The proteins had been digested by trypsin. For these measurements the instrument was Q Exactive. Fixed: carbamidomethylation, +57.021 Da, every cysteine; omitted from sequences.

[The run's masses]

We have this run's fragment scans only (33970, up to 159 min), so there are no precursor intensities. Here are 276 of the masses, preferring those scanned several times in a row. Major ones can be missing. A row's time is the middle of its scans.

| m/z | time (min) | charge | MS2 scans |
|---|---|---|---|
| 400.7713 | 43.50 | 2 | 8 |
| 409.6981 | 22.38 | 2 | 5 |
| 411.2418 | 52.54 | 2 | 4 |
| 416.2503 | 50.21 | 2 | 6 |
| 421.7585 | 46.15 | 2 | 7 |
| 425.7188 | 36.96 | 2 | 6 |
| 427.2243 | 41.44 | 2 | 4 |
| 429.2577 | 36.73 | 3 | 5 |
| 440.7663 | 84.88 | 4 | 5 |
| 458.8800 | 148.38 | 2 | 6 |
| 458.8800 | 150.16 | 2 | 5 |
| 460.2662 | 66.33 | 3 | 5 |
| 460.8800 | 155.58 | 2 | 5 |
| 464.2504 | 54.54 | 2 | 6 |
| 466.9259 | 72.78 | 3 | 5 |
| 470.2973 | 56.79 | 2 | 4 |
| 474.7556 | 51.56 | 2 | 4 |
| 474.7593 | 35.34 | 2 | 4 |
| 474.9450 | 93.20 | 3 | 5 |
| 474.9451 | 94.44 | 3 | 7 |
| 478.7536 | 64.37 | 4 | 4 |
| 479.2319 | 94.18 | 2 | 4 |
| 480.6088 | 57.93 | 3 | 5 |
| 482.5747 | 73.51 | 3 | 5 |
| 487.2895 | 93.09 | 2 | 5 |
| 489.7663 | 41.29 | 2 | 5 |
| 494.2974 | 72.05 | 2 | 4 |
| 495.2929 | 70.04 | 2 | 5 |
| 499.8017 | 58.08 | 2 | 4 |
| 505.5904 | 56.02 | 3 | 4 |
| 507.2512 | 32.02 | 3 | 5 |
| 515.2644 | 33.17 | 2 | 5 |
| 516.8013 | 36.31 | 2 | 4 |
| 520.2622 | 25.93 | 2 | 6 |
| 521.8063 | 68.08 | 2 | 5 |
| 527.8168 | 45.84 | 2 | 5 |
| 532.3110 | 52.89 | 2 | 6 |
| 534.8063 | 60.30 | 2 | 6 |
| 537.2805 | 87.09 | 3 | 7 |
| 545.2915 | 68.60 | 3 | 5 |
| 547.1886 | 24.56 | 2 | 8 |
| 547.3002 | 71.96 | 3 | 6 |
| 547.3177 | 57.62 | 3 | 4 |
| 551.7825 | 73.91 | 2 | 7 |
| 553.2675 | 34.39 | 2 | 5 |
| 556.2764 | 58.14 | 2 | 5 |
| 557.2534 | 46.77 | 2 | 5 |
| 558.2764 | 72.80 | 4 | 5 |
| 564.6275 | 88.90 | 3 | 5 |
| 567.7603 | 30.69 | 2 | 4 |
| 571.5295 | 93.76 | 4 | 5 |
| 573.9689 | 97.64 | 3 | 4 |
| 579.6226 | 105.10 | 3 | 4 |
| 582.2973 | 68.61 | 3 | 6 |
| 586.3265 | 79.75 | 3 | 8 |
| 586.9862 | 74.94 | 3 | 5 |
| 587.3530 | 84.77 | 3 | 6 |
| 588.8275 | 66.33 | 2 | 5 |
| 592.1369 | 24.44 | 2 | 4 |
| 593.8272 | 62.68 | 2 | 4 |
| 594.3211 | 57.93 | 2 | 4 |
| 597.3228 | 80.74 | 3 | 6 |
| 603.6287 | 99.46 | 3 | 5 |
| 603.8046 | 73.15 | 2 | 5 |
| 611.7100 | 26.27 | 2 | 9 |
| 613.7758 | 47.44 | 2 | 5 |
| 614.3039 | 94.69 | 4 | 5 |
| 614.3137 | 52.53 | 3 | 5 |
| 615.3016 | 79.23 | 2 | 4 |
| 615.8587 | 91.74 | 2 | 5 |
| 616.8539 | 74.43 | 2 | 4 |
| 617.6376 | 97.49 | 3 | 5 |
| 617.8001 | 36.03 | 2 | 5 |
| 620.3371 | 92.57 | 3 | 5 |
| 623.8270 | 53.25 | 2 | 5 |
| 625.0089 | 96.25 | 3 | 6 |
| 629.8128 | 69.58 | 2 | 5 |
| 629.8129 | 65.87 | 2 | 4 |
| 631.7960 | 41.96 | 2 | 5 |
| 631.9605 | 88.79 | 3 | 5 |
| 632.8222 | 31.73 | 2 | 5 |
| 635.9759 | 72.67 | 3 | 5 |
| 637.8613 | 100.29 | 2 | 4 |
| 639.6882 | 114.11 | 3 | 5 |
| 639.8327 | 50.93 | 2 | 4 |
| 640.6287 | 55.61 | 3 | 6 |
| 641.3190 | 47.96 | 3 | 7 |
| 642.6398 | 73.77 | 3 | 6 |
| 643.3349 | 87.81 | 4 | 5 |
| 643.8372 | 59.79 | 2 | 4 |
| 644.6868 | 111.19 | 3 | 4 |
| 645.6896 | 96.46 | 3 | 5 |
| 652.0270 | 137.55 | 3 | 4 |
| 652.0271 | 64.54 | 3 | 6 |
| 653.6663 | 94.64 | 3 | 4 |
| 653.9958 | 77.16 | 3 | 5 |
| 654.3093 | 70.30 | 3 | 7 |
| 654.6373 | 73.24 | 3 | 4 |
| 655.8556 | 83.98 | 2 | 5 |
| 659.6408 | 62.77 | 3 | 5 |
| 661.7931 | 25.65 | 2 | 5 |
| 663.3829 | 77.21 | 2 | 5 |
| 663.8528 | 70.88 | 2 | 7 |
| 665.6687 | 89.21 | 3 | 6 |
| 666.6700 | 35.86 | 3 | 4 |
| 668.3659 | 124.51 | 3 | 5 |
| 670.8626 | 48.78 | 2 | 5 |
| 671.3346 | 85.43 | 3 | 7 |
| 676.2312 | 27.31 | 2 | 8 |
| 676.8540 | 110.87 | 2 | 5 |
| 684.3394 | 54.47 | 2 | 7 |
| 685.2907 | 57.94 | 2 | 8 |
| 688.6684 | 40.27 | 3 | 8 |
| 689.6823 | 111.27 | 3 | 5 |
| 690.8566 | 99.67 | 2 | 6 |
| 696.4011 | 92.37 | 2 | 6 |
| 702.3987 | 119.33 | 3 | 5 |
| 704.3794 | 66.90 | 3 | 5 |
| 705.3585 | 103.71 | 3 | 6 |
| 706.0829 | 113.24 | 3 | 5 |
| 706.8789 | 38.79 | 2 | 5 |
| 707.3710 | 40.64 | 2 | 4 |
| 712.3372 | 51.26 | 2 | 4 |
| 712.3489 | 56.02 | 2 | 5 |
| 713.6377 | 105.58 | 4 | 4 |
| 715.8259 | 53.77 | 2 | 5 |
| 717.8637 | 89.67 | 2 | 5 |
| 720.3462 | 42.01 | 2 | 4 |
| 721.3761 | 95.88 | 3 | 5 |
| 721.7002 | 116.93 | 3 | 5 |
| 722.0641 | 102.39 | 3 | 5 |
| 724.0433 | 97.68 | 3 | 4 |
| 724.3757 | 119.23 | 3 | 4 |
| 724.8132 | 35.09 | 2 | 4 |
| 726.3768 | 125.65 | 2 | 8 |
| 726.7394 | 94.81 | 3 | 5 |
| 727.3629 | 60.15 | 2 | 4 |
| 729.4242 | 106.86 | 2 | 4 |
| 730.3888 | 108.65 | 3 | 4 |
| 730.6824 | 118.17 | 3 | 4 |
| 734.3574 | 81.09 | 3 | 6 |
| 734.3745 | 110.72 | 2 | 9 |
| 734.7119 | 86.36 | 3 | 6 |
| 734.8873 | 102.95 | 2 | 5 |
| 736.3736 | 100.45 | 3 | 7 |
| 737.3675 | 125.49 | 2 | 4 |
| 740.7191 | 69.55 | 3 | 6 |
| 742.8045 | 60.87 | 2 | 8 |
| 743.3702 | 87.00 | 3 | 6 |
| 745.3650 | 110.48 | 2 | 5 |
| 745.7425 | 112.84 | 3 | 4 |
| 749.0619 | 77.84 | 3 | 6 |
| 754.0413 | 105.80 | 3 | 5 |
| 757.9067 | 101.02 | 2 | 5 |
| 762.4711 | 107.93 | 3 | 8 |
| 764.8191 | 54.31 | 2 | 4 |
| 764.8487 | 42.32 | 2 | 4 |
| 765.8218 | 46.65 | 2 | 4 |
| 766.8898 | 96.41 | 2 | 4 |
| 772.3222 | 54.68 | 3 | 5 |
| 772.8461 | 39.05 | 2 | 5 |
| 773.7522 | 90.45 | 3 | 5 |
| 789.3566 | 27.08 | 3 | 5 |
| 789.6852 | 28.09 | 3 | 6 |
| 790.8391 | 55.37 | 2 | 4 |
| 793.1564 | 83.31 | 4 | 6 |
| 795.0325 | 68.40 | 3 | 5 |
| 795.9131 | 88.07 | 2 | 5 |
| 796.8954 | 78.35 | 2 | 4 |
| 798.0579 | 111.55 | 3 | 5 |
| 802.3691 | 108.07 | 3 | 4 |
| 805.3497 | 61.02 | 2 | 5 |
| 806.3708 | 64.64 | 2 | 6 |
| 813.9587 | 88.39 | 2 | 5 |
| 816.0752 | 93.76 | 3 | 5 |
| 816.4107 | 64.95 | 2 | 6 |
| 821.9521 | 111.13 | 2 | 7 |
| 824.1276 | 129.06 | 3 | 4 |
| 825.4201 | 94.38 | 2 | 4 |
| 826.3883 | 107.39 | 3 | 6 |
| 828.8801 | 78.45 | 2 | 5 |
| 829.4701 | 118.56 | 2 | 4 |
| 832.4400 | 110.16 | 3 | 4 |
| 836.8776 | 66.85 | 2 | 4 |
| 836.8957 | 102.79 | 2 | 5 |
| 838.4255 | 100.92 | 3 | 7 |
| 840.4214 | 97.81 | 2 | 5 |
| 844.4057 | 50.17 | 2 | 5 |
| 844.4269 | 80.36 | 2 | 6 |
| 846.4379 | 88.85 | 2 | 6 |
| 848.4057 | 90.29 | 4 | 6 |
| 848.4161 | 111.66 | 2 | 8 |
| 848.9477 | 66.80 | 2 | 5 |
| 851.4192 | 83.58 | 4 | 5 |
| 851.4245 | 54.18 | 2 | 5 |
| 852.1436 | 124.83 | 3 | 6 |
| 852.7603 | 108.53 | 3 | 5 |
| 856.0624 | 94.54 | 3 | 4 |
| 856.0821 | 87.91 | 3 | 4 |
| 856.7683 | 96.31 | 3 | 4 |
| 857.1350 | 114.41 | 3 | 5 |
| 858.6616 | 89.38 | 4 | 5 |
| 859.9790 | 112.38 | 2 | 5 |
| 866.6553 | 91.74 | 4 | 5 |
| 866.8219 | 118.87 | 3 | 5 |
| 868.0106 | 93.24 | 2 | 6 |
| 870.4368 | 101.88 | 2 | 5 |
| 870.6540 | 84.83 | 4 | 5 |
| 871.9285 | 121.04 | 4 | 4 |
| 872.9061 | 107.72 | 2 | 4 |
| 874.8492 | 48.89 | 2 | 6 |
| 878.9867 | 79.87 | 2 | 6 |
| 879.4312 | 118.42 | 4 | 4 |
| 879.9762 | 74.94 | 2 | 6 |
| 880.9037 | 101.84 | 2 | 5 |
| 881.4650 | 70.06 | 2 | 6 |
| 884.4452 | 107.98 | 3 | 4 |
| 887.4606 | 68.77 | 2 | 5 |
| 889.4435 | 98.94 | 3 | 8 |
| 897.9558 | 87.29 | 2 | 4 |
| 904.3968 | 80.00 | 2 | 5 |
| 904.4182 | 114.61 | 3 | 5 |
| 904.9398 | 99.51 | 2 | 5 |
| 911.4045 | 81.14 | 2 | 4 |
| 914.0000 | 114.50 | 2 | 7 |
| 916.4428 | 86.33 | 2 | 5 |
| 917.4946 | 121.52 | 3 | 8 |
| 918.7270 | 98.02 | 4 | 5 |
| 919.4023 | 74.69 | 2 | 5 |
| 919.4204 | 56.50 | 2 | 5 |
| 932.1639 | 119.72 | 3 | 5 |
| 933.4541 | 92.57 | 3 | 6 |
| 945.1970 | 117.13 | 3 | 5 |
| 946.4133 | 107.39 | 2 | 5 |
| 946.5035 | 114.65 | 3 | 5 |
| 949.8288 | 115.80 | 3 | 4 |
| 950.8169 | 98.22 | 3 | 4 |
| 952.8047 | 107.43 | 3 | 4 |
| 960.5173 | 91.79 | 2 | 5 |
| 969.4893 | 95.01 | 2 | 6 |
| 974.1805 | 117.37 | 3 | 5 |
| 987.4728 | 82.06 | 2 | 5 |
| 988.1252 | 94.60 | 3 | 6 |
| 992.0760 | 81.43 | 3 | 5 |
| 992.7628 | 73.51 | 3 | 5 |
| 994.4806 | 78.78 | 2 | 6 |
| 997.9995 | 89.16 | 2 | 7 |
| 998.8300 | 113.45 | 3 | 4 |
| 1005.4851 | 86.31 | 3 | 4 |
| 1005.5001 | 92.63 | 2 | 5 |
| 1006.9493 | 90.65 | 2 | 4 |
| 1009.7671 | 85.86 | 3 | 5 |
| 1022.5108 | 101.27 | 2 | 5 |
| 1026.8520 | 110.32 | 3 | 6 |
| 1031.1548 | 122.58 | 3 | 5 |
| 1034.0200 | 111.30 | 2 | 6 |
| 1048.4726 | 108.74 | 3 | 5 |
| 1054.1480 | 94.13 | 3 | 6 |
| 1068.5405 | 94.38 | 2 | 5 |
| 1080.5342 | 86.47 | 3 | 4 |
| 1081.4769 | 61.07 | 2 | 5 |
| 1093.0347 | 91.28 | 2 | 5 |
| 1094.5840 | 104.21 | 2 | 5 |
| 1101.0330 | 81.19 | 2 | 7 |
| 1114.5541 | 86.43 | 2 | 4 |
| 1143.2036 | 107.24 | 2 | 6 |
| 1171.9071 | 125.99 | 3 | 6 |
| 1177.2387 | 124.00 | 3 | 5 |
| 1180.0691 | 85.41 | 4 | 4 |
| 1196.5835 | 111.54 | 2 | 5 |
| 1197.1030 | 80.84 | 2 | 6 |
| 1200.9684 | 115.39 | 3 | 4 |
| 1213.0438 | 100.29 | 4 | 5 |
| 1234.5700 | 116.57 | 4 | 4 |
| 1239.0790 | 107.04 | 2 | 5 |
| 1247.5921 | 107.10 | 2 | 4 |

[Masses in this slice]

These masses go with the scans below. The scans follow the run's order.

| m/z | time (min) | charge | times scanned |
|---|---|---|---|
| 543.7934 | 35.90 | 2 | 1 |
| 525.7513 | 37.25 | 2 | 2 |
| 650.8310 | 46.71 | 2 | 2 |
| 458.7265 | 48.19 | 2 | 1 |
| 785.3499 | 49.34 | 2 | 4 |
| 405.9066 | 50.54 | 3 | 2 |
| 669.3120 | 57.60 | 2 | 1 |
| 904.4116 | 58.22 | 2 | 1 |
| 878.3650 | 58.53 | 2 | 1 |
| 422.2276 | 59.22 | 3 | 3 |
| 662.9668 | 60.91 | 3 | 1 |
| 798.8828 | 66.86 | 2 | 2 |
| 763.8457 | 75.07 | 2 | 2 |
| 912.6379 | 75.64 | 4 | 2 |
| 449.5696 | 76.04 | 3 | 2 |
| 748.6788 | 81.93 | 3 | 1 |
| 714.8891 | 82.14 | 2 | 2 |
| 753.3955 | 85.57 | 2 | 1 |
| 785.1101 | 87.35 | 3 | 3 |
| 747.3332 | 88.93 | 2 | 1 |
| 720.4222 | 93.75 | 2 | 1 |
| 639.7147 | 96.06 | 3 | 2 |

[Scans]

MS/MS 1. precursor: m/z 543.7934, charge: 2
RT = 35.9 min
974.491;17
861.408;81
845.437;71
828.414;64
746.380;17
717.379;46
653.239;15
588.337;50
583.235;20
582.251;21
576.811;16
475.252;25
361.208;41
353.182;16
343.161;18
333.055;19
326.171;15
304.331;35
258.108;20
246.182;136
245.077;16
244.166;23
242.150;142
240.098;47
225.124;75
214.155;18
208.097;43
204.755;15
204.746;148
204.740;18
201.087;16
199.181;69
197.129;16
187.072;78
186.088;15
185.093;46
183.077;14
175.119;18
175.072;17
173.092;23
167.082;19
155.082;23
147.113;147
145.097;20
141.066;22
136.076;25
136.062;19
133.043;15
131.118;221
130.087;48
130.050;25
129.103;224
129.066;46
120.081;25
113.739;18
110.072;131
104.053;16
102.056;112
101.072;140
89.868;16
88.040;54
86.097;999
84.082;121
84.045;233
Candidates, best first:
- LQQELNDVK, 99%
Interpreted peaks: 84.045 -> imm. E-H2O; 84.082 -> imm. K-NH3; 86.097 -> imm. L/I; 88.040 -> imm. D; 101.072 -> imm. Q; 102.056 -> imm. E; 129.103 -> y1-H2O; 130.087 -> y1-NH3; 147.113 -> y1; 214.155 -> a2; 225.124 -> b2-NH3; 240.098 -> int QE-H2O; 242.150 -> b2; 246.182 -> y2; 258.108 -> int QE; 343.161 -> int LND; 353.182 -> b3-NH3; 361.208 -> y3; 475.252 -> y4; 588.337 -> y5; 717.379 -> y6; 828.414 -> y7-NH3; 845.437 -> y7

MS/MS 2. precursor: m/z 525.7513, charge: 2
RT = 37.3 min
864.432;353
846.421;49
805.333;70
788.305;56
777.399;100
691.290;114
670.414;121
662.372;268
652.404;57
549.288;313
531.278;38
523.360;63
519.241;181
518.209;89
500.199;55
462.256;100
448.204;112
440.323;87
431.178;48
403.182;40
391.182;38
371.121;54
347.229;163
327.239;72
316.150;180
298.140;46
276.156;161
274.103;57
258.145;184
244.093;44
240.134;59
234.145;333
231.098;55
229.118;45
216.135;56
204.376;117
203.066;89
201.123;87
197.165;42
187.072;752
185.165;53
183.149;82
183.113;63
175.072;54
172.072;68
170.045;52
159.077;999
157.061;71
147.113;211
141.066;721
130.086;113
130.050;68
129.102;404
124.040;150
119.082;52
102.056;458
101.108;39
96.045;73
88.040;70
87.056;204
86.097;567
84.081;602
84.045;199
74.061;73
Candidates, best first:
- GESDLSDISK, 99%
Interpreted peaks: 84.045 -> imm. E-H2O; 84.081 -> imm. K-NH3; 86.097 -> imm. L/I; 88.040 -> imm. D; 101.108 -> imm. K; 102.056 -> imm. E; 129.102 -> y1-H2O; 130.086 -> y1-NH3; 147.113 -> y1; 159.077 -> a2; 175.072 -> int SD-CO; 183.113 -> int LS-H2O; 187.072 -> b2; 201.123 -> int LS; 203.066 -> int SD; 216.135 -> y2-H2O; 229.118 -> int DL; 234.145 -> y2; 274.103 -> b3; 298.140 -> int SDL-H2O; 316.150 -> int SDL; 347.229 -> y3; 371.121 -> b4-H2O; 403.182 -> int SDLS; 431.178 -> int DLSD; 462.256 -> y4; 531.278 -> y5-H2O; 549.288 -> y5; 662.372 -> y6; 777.399 -> y7; 846.421 -> y8-H2O; 864.432 -> y8

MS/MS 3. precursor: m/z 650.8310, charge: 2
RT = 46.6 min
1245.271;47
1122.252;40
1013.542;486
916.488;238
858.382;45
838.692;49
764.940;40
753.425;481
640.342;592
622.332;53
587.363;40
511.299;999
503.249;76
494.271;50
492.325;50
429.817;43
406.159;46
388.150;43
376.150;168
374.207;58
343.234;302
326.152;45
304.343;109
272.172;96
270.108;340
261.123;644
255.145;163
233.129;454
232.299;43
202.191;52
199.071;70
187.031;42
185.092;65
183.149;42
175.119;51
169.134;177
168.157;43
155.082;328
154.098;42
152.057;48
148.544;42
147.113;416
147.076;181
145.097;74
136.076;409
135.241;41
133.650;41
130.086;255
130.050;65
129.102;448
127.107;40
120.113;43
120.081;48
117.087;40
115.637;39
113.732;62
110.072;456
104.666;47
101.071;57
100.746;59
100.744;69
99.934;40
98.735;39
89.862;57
Candidates, best first:
- ATDPYIEPAAPR, 99%
Interpreted peaks: 136.076 -> imm. Y; 145.097 -> a2; 155.082 -> b2-H2O; 175.119 -> y1; 233.129 -> int PY-CO; 255.145 -> y2-NH3; 261.123 -> int PY; 270.108 -> b3-H2O; 272.172 -> y2; 374.207 -> int PYI; 376.150 -> int DPY; 494.271 -> y5-NH3; 503.249 -> int PYIE; 511.299 -> y5; 622.332 -> y6-H2O; 640.342 -> y6; 753.425 -> y7; 916.488 -> y8; 1013.542 -> y9

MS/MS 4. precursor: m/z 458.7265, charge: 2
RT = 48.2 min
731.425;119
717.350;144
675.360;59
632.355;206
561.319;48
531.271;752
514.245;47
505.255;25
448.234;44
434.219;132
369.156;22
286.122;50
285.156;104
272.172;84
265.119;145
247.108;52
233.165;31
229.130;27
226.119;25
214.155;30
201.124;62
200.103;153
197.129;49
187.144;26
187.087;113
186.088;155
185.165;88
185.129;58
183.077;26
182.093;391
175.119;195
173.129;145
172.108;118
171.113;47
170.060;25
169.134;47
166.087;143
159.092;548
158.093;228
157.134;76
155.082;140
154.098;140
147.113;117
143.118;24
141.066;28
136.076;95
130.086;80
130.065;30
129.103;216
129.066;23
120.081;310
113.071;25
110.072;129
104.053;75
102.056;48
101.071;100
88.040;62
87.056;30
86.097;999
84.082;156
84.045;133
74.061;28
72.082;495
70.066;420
Candidates, best first:
- QAWPGMAR, 99%
Interpreted peaks: 70.066 -> imm. P; 84.045 -> imm. Q-NH3; 101.071 -> a1; 104.053 -> imm. M; 158.093 -> y1-NH3; 159.092 -> imm. W; 172.108 -> a2; 175.119 -> y1; 182.093 -> b2-H2O; 183.077 -> b2-NH3; 200.103 -> b2; 229.130 -> y2-NH3; 286.122 -> int PGM; 369.156 -> b3-NH3; 434.219 -> y4; 514.245 -> y5-NH3; 531.271 -> y5; 717.350 -> y6

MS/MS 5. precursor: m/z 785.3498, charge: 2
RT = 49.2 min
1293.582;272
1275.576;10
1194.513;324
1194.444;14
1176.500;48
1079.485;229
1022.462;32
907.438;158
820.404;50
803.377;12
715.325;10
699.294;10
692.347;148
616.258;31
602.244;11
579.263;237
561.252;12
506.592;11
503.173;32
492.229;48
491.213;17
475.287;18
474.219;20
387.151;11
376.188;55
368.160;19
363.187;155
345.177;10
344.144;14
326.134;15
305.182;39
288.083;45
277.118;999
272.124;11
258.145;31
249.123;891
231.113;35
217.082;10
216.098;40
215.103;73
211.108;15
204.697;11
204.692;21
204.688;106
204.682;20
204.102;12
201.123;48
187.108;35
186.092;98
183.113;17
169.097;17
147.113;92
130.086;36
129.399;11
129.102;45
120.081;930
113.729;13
Candidates, best first:
- FEVDGDSQLSESEK, 99%
Interpreted peaks: 120.081 -> imm. F; 129.102 -> y1-H2O; 130.086 -> y1-NH3; 147.113 -> y1; 183.113 -> int LS-H2O; 187.108 -> int VD-CO; 201.123 -> int LS; 215.103 -> int VD; 216.098 -> int SQ; 217.082 -> int SE; 249.123 -> a2; 258.145 -> y2-H2O; 272.124 -> int VDG; 277.118 -> b2; 288.083 -> int DGD; 326.134 -> int EVD-H2O; 344.144 -> int EVD; 345.177 -> y3-H2O; 363.187 -> y3; 376.188 -> b3; 387.151 -> int VDGD; 474.219 -> y4-H2O; 491.213 -> b4; 492.229 -> y4; 561.252 -> y5-H2O; 579.263 -> y5; 692.347 -> y6; 803.377 -> y7-NH3; 820.404 -> y7; 907.438 -> y8; 1022.462 -> y9; 1079.485 -> y10; 1176.500 -> y11-H2O; 1194.513 -> y11; 1275.576 -> y12-H2O; 1293.582 -> y12

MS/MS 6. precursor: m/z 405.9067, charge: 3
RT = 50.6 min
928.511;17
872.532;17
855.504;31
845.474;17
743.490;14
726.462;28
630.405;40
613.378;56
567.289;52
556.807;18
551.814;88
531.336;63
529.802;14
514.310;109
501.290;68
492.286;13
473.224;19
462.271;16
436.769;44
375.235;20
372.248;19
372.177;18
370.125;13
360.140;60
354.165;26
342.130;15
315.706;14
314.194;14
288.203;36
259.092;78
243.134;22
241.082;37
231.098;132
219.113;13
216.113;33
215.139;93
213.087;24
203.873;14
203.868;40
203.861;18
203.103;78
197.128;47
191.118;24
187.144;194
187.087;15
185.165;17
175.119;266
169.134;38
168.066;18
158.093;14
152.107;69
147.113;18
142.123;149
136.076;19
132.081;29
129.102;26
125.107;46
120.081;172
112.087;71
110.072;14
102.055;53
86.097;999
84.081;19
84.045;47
Candidates, best first:
- LTEELVSIRR, 99%
Interpreted peaks: 84.045 -> imm. E-H2O; 86.097 -> imm. L/I; 102.055 -> imm. E; 112.087 -> imm. R-NH3; 158.093 -> y1-NH3; 175.119 -> y1; 187.144 -> a2; 197.128 -> b2-H2O; 203.103 -> int TE-CO; 213.087 -> int TE-H2O; 215.139 -> b2; 231.098 -> int TE; 241.082 -> int EE-H2O; 243.134 -> int EL; 259.092 -> int EE; 314.194 -> y2-NH3; 315.706 -> y5 2+; 342.130 -> int TEE-H2O; 354.165 -> int EEL-H2O; 360.140 -> int TEE; 372.177 -> int EEL; 372.248 -> y6 2+; 436.769 -> y7 2+; 473.224 -> b4; 492.286 -> y8-H2O 2+; 501.290 -> y8 2+; 514.310 -> y4-NH3; 531.336 -> y4; 551.814 -> y9 2+; 613.378 -> y5-NH3; 630.405 -> y5; 726.462 -> y6-NH3; 743.490 -> y6; 855.504 -> y7-NH3; 872.532 -> y7

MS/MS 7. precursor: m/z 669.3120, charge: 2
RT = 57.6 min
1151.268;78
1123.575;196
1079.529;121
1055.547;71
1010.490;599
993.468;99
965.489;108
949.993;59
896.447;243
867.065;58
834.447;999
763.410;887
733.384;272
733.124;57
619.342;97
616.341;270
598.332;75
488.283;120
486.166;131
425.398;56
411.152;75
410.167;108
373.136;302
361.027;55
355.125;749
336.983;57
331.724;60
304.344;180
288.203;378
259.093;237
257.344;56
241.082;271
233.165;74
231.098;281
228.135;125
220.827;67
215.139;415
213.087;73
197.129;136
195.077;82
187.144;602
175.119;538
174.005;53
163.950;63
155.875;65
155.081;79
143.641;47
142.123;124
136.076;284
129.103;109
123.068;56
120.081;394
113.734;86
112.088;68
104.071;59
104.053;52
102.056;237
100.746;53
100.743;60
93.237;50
Candidates, best first:
- EENMAFQAEIR, 99%
Interpreted peaks: 102.056 -> a1; 104.053 -> imm. M; 112.088 -> imm. R-NH3; 120.081 -> imm. F; 175.119 -> y1; 231.098 -> a2; 241.082 -> b2-H2O; 259.093 -> b2; 288.203 -> y2; 355.125 -> b3-H2O; 373.136 -> b3; 486.166 -> b4-H2O; 488.283 -> y4; 598.332 -> y5-H2O; 616.341 -> y5; 763.410 -> y6; 834.447 -> y7; 965.489 -> y8; 1079.529 -> y9
Likely co-fragmented peptide: LTINYNTETIR [z=2] - 215.139 -> b2; 619.342 -> y5; 733.384 -> y6; 896.447 -> y7; 1010.490 -> y8; 1123.575 -> y9

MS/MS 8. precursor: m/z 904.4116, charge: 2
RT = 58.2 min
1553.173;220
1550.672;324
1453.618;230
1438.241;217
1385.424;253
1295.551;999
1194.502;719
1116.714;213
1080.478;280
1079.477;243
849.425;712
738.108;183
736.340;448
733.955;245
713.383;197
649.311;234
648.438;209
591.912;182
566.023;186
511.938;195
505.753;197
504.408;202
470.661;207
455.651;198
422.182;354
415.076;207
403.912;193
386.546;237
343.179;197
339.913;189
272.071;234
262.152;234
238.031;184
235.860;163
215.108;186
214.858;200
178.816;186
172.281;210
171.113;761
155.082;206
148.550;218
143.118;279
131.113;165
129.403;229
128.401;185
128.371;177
Candidates, best first:
- GLSPGTTDDDLSNLCSR, 99%
Interpreted peaks: 143.118 -> a2; 155.082 -> int PG; 171.113 -> b2; 262.152 -> y2; 422.182 -> y3; 649.311 -> y5; 736.340 -> y6; 849.425 -> y7; 1079.477 -> y9; 1080.478 -> y9 iso1; 1194.502 -> y10; 1295.551 -> y11; 1453.618 -> y13; 1550.672 -> y14

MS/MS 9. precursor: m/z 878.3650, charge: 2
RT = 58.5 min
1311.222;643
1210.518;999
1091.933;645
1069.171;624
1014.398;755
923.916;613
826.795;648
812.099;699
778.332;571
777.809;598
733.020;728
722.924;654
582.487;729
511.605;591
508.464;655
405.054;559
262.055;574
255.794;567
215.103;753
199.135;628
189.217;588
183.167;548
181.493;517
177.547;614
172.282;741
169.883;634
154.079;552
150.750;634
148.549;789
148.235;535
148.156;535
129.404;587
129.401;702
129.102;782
Candidates, best first:
- VDDESPVGDQFCMEK, 60%
Interpreted peaks: 129.102 -> y1-H2O; 215.103 -> b2; 1014.398 -> y8; 1210.518 -> y10

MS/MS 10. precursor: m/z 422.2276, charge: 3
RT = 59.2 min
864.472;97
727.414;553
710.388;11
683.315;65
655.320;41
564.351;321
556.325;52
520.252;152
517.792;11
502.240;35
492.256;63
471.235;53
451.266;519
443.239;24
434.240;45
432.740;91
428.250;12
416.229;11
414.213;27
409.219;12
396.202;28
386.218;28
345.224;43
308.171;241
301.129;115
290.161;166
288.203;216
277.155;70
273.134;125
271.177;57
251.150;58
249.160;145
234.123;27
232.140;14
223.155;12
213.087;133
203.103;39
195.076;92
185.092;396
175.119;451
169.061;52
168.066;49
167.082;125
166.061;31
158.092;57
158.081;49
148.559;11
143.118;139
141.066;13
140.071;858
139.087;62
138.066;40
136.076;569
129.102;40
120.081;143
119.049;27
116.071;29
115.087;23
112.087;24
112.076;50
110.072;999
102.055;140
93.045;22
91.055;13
Candidates, best first:
- ETGLHYIYIR, 99%
Interpreted peaks: 102.055 -> a1; 110.072 -> imm. H; 112.087 -> imm. R-NH3; 136.076 -> imm. Y; 158.092 -> y1-NH3; 175.119 -> y1; 203.103 -> a2; 213.087 -> b2-H2O; 223.155 -> int LH-CO; 249.160 -> int YI-CO; 251.150 -> int LH; 271.177 -> y2-NH3; 273.134 -> int HY-CO; 277.155 -> int YI; 288.203 -> y2; 301.129 -> int HY; 308.171 -> int GLH; 409.219 -> int TGLH; 414.213 -> int LHY; 432.740 -> y6 2+; 434.240 -> y3-NH3; 451.266 -> y3; 471.235 -> int GLHY; 517.792 -> y8 2+; 520.252 -> b5-H2O; 564.351 -> y4; 683.315 -> b6-H2O; 710.388 -> y5-NH3; 727.414 -> y5; 864.472 -> y6

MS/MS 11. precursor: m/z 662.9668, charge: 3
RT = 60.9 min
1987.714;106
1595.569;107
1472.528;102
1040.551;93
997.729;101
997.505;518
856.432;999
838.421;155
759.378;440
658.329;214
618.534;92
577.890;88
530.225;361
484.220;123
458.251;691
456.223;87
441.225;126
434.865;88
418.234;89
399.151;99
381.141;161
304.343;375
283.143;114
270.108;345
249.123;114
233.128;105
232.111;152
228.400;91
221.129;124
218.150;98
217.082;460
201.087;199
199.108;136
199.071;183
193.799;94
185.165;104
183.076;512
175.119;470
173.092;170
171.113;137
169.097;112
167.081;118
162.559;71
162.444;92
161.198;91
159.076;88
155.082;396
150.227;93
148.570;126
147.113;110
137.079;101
Candidates, best first:
- EASEPGPYDANPTAEPWR, 90%
Interpreted peaks: 155.082 -> int PG; 159.076 -> int AS; 171.113 -> int PT-CO; 173.092 -> a2; 175.119 -> y1; 183.076 -> b2-H2O; 199.071 -> int SE-H2O; 199.108 -> int PT; 201.087 -> b2; 217.082 -> int SE; 270.108 -> b3-H2O; 399.151 -> b4-H2O; 441.225 -> y3-NH3; 458.251 -> y3; 484.220 -> int AEPW; 530.225 -> int PGPYD; 658.329 -> y5; 759.378 -> y6; 838.421 -> y7-H2O; 856.432 -> y7

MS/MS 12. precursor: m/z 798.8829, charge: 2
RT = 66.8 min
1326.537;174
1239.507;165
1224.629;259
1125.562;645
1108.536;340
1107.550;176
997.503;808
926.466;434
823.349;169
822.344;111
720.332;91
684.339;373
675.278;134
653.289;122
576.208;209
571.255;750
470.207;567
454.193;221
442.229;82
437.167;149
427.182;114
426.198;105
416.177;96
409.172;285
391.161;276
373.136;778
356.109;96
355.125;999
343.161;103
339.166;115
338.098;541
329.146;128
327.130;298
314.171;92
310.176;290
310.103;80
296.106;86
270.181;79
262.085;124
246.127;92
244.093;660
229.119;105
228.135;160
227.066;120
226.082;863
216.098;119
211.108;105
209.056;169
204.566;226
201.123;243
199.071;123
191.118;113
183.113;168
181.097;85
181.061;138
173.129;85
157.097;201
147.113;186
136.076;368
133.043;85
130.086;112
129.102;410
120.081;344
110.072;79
Candidates, best first:
- ENEVQAELLTCYK, 99%
Interpreted peaks: 129.102 -> y1-H2O; 130.086 -> y1-NH3; 133.043 -> imm. C(cam); 136.076 -> imm. Y; 147.113 -> y1; 201.123 -> int EV-CO; 211.108 -> int EV-H2O; 216.098 -> a2; 226.082 -> b2-H2O; 227.066 -> b2-NH3; 228.135 -> int VQ; 229.119 -> int EV; 244.093 -> b2; 262.085 -> int TC; 310.176 -> y2; 314.171 -> int AEL; 329.146 -> int QAE; 343.161 -> int NEV; 355.125 -> b3-H2O; 356.109 -> b3-NH3; 373.136 -> b3; 442.229 -> int QAEL; 454.193 -> b4-H2O; 470.207 -> y3; 571.255 -> y4; 653.289 -> b6-H2O; 684.339 -> y5; 926.466 -> y7; 997.503 -> y8; 1107.550 -> y9-H2O; 1108.536 -> y9-NH3; 1125.562 -> y9; 1224.629 -> y10

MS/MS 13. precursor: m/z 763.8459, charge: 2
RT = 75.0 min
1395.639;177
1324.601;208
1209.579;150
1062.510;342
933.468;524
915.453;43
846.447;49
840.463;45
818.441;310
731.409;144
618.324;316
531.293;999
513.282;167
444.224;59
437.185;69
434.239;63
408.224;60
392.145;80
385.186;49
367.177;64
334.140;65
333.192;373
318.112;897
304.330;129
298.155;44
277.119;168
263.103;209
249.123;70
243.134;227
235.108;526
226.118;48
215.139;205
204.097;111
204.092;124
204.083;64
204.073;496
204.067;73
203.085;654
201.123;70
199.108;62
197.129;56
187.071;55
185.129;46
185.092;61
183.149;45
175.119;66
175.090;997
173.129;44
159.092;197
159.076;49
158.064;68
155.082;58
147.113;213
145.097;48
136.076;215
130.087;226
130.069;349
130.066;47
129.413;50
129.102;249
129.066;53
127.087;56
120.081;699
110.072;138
Candidates, best first:
- MADFEDSLSPTWK, 99%
Interpreted peaks: 120.081 -> imm. F; 129.102 -> y1-H2O; 130.087 -> y1-NH3; 147.113 -> y1; 159.076 -> int AD-CO; 159.092 -> imm. W; 173.129 -> int SL-CO; 175.090 -> a2; 185.092 -> int SP; 187.071 -> int AD; 199.108 -> int PT; 201.123 -> int SL; 203.085 -> b2; 235.108 -> int DF-CO; 249.123 -> int FE-CO; 263.103 -> int DF; 277.119 -> int FE; 318.112 -> b3; 333.192 -> y2; 334.140 -> int ADF; 367.177 -> int PTW-H2O; 385.186 -> int PTW; 392.145 -> int DFE; 434.239 -> y3; 513.282 -> y4-H2O; 531.293 -> y4; 618.324 -> y5; 731.409 -> y6; 818.441 -> y7; 915.453 -> y8-H2O; 933.468 -> y8; 1062.510 -> y9; 1209.579 -> y10; 1324.601 -> y11; 1395.639 -> y12

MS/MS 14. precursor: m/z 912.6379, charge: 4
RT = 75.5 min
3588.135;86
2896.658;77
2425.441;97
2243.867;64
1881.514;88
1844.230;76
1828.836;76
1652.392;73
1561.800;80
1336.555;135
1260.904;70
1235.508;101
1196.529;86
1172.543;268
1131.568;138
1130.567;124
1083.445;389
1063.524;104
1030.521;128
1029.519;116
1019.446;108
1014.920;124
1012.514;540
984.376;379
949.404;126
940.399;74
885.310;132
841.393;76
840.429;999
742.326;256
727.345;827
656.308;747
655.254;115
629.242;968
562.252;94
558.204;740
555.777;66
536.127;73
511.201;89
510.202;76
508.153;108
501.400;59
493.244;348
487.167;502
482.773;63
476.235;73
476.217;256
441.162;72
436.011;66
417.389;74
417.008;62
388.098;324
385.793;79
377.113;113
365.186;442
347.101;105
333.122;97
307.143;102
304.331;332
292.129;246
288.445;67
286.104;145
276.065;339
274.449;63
Candidates, best first:
- MNEEEQHSIHTPTSFEMTCDACTAIAYQMSK, 90%
Interpreted peaks: 333.122 -> int ACT; 347.101 -> int CDA; 365.186 -> y3; 377.113 -> int TCD; 441.162 -> b7-NH3 2+; 476.217 -> y4-NH3; 493.244 -> y4; 508.153 -> int MTCD; 510.202 -> int YQMS; 562.252 -> int PTSFE; 656.308 -> y5; 727.345 -> y6; 840.429 -> y7; 949.404 -> b16 2+; 1012.514 -> y9; 1014.920 -> b17 2+; 1172.543 -> y10; 1235.508 -> b10; 1336.555 -> b11

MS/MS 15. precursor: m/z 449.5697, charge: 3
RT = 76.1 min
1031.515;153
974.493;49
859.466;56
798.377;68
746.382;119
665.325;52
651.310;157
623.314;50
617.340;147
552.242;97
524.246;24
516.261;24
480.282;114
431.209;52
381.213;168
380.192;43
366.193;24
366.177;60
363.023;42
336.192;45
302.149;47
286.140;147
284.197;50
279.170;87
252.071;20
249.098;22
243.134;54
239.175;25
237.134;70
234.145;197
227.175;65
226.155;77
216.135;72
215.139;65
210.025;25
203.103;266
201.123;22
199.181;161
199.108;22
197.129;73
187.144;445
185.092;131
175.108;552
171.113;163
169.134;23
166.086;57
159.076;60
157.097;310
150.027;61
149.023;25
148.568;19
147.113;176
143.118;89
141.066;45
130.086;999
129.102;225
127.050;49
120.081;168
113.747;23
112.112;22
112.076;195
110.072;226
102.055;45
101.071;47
Candidates, best first:
- TTIGDLEHVFSK, 99%
Interpreted peaks: 102.055 -> imm. E; 110.072 -> imm. H; 120.081 -> imm. F; 129.102 -> y1-H2O; 130.086 -> y1-NH3; 143.118 -> int IG-CO; 147.113 -> y1; 171.113 -> int IG; 175.108 -> a2; 185.092 -> b2-H2O; 187.144 -> int TI-CO; 197.129 -> int TI-H2O; 203.103 -> b2; 215.139 -> int TI; 216.135 -> y2-H2O; 234.145 -> y2; 237.134 -> int HV; 243.134 -> int LE; 286.140 -> int IGD; 366.177 -> int EHV; 380.192 -> int LEH; 381.213 -> y3; 480.282 -> y4; 516.261 -> y9 2+; 617.340 -> y5; 746.382 -> y6; 859.466 -> y7; 974.493 -> y8; 1031.515 -> y9

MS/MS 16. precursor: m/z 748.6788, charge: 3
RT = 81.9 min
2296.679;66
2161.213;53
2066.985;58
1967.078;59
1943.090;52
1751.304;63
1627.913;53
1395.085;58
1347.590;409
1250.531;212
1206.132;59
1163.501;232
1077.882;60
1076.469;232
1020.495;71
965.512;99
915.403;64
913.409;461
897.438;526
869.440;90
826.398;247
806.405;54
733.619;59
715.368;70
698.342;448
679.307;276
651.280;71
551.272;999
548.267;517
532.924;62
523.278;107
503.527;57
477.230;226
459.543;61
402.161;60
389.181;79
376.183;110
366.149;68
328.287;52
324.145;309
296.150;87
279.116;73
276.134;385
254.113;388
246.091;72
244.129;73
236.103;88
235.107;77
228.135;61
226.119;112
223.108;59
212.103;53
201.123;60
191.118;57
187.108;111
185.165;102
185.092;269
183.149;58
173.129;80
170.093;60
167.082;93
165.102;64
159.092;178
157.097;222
Candidates, best first:
- HWGGIFQAPSSYSFMATNDK, 99%
Interpreted peaks: 157.097 -> int PS-CO; 159.092 -> imm. W; 167.082 -> int PS-H2O; 185.092 -> int PS; 228.135 -> int GGI; 235.107 -> int SF; 244.129 -> y2-H2O; 276.134 -> int FQ; 279.116 -> int FM; 296.150 -> a2; 324.145 -> b2; 366.149 -> int SFM; 376.183 -> y3; 402.161 -> int ATND; 477.230 -> y4; 523.278 -> a5; 548.267 -> y5; 551.272 -> b5; 679.307 -> y6; 698.342 -> b6; 826.398 -> b7; 869.440 -> a8; 897.438 -> b8; 913.409 -> y8; 1076.469 -> y9; 1163.501 -> y10; 1250.531 -> y11; 1347.590 -> y12

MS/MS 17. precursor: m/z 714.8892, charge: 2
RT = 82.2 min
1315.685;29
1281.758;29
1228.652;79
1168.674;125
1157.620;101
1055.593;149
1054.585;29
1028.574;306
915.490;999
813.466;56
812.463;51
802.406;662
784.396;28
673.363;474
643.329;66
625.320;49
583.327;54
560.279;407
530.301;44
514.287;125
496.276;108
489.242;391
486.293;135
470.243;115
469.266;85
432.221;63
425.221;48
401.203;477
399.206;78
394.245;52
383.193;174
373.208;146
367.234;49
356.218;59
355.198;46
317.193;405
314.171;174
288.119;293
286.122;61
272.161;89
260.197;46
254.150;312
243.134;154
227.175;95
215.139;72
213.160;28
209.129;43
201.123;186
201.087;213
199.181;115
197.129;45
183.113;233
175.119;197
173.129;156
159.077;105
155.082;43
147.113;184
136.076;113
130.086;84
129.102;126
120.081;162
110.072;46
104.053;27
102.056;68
Candidates, best first:
- ISAEIEQ(deam)ALQVAR, 65%
Interpreted peaks: 102.056 -> imm. E; 173.129 -> a2; 175.119 -> y1; 183.113 -> b2-H2O; 201.123 -> b2; 254.150 -> b3-H2O; 272.161 -> b3; 288.119 -> int SAE; 314.171 -> int AEI; 373.208 -> a4; 383.193 -> b4-H2O; 401.203 -> b4; 486.293 -> a5; 496.276 -> b5-H2O; 514.287 -> b5; 625.320 -> b6-H2O; 643.329 -> b6; 915.490 -> y8; 1028.574 -> y9; 1157.620 -> y10; 1228.652 -> y11; 1315.685 -> y12

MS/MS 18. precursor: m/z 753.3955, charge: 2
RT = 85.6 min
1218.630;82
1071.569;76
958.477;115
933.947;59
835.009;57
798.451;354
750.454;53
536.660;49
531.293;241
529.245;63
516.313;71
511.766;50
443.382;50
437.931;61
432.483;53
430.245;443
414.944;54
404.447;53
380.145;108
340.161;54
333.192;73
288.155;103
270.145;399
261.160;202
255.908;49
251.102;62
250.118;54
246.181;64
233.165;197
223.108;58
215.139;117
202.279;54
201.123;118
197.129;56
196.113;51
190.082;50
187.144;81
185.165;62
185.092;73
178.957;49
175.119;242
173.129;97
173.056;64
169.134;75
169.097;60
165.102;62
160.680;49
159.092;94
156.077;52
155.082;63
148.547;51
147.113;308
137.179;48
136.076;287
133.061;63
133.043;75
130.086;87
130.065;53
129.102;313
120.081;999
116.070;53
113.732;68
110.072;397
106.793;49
Candidates, best first:
- SSIFLCPAVTPWK, 99%
Interpreted peaks: 120.081 -> imm. F; 129.102 -> y1-H2O; 130.086 -> y1-NH3; 133.043 -> imm. C(cam); 147.113 -> y1; 159.092 -> imm. W; 169.097 -> int PA; 173.129 -> int SI-CO; 201.123 -> int SI; 233.165 -> int IF-CO; 261.160 -> int IF; 270.145 -> b3-H2O; 288.155 -> b3; 333.192 -> y2; 430.245 -> y3; 531.293 -> y4; 798.451 -> y7; 958.477 -> y8; 1071.569 -> y9; 1218.630 -> y10

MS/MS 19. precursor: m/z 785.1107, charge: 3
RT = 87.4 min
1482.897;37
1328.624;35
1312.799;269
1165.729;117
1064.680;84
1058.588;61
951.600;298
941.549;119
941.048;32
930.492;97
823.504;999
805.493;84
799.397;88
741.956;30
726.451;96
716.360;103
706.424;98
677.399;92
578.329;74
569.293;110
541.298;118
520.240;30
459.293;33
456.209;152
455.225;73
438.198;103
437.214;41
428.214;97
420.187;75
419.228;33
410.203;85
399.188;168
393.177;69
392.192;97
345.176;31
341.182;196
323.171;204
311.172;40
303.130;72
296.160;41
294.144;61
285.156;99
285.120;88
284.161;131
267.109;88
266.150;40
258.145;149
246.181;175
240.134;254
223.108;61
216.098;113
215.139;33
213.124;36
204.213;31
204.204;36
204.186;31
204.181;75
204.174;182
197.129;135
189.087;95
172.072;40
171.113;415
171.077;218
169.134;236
Candidates, best first:
- GLSTNPVSDGIFTIKPPGLNVVK, 99%
Interpreted peaks: 169.134 -> int PV-CO; 171.077 -> int ST-H2O; 171.113 -> b2; 189.087 -> int ST; 197.129 -> int PV; 215.139 -> int TI; 216.098 -> int TN; 240.134 -> b3-H2O; 246.181 -> y2; 258.145 -> b3; 266.150 -> int PVS-H2O; 284.161 -> int PVS; 285.120 -> int STN-H2O; 285.156 -> int GLN; 303.130 -> int STN; 311.172 -> int NPV; 341.182 -> b4-H2O; 399.188 -> int PVSD; 419.228 -> int GIFT; 455.225 -> b5-H2O; 456.209 -> b5-NH3; 459.293 -> y4; 569.293 -> int PVSDGI; 578.329 -> int PPGLNV; 726.451 -> y7; 741.956 -> y14 2+; 823.504 -> y8; 941.048 -> y18 2+; 951.600 -> y9; 1064.680 -> y10; 1165.729 -> y11; 1312.799 -> y12; 1482.897 -> y14

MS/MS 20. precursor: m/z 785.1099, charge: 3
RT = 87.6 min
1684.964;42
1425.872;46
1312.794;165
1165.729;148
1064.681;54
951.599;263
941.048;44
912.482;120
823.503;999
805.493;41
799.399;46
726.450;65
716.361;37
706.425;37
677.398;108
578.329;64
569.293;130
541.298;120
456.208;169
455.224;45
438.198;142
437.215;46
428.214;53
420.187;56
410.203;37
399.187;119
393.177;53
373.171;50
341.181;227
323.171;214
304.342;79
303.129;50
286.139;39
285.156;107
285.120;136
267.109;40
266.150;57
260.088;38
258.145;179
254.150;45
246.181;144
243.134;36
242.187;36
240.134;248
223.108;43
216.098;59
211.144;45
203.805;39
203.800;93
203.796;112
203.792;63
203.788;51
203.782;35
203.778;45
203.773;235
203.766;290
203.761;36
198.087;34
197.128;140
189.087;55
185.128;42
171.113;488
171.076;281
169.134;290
The same precursor as scan 19 and at about the same time. Shared peaks include scan 19's y2, y7, y8, y9, y10, y11, y12 and y18 2+.
Candidates, best first:
- GLSTNPVSDGIFTIKPPGLNVVK, 99%
Interpreted peaks: 169.134 -> int PV-CO; 171.076 -> int ST-H2O; 171.113 -> b2; 189.087 -> int ST; 197.128 -> int PV; 198.087 -> int TN-H2O; 216.098 -> int TN; 240.134 -> b3-H2O; 242.187 -> int IK; 246.181 -> y2; 258.145 -> b3; 260.088 -> int SDG; 285.120 -> int STN-H2O; 285.156 -> int GLN; 286.139 -> int DGI; 303.129 -> int STN; 341.181 -> b4-H2O; 373.171 -> int SDGI; 399.187 -> int PVSD; 455.224 -> b5-H2O; 456.208 -> b5-NH3; 569.293 -> int PVSDGI; 578.329 -> int PPGLNV; 726.450 -> y7; 823.503 -> y8; 941.048 -> y18 2+; 951.599 -> y9; 1064.681 -> y10; 1165.729 -> y11; 1312.794 -> y12; 1425.872 -> y13; 1684.964 -> y16

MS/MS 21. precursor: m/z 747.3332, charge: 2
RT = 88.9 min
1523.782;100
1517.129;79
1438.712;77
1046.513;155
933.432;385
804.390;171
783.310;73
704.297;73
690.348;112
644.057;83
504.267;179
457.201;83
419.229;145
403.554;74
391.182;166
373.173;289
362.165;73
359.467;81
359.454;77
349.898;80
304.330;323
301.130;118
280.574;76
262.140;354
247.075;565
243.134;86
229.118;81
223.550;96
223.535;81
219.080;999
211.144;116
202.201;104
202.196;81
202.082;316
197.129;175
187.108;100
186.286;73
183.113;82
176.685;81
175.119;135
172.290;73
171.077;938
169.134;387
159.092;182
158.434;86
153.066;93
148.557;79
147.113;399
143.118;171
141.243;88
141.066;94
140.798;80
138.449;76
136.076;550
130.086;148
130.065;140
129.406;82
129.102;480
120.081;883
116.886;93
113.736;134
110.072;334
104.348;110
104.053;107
Candidates, best first:
- DMSNLENWLEDK, 99%
Interpreted peaks: 104.053 -> imm. M; 129.102 -> y1-H2O; 130.086 -> y1-NH3; 147.113 -> y1; 159.092 -> imm. W; 219.080 -> a2; 247.075 -> b2; 262.140 -> y2; 373.173 -> y3-H2O; 391.182 -> y3; 504.267 -> y4; 690.348 -> y5; 804.390 -> y6; 933.432 -> y7; 1046.513 -> y8

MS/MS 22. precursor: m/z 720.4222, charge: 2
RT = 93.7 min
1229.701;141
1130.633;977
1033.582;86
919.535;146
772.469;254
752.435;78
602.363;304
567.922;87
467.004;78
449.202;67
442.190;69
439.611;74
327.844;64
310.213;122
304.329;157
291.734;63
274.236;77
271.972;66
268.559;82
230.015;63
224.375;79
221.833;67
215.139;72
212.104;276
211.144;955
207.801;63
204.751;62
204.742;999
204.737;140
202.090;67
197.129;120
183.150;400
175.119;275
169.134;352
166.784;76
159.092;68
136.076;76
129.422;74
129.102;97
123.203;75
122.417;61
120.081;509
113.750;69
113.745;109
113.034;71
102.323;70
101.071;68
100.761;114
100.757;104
Candidates, best first:
- IPVPNFGILSNIR, 99%
Interpreted peaks: 120.081 -> imm. F; 169.134 -> int PV-CO; 175.119 -> y1; 183.150 -> a2; 197.129 -> int PV; 211.144 -> b2; 212.104 -> int PN; 310.213 -> b3; 602.363 -> y5; 772.469 -> y7; 919.535 -> y8; 1033.582 -> y9; 1130.633 -> y10; 1229.701 -> y11

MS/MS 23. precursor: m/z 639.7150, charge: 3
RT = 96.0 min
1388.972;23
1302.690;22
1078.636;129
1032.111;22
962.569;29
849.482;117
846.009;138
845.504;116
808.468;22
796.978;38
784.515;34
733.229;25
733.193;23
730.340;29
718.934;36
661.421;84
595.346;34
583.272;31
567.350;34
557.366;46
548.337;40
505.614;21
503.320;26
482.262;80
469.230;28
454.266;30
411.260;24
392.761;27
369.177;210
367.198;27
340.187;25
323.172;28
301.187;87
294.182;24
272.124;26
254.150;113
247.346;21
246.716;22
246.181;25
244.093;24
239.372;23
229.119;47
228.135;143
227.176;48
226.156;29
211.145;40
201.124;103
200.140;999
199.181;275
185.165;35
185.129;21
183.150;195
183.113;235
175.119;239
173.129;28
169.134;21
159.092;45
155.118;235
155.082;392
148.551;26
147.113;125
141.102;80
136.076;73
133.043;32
Candidates, best first:
- NLPGVDLLPVDRLNLLR, 90%
Interpreted peaks: 175.119 -> y1; 200.140 -> a2; 228.135 -> b2; 254.150 -> int PGV; 272.124 -> int GVD; 369.177 -> int PGVD; 392.761 -> y6 2+; 482.262 -> int PGVDL; 548.337 -> y9 2+; 595.346 -> int PGVDLL; 661.421 -> y11 2+; 718.934 -> y12 2+; 784.515 -> y6; 796.978 -> y14 2+; 845.504 -> y15 2+; 846.009 -> y15 2+ iso1; 1078.636 -> y9-NH3

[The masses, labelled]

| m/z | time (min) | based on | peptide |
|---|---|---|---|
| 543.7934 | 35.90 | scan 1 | LQQELNDVK |
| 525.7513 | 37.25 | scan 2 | GESDLSDISK |
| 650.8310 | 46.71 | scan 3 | ATDPYIEPAAPR |
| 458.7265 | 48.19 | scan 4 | QAWPGMAR |
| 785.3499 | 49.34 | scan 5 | FEVDGDSQLSESEK |
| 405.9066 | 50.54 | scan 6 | LTEELVSIRR |
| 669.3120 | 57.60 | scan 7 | EENMAFQAEIR |
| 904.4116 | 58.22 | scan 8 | GLSPGTTDDDLSNLCSR |
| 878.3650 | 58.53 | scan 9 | VDDESPVGDQFCMEK (uncertain) |
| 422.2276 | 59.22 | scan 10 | ETGLHYIYIR |
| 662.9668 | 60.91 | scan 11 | EASEPGPYDANPTAEPWR |
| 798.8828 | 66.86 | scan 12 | ENEVQAELLTCYK |
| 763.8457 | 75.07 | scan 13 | MADFEDSLSPTWK |
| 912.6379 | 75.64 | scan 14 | MNEEEQHSIHTPTSFEMTCDACTAIAYQMSK |
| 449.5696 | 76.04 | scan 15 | TTIGDLEHVFSK |
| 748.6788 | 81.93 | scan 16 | HWGGIFQAPSSYSFMATNDK |
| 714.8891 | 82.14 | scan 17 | ISAEIEQ(deam)ALQVAR (uncertain) |
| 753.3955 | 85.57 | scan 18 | SSIFLCPAVTPWK |
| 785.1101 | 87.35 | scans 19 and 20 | GLSTNPVSDGIFTIKPPGLNVVK |
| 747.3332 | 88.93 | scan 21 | DMSNLENWLEDK |
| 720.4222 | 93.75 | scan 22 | IPVPNFGILSNIR |
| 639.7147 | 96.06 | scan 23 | NLPGVDLLPVDRLNLLR |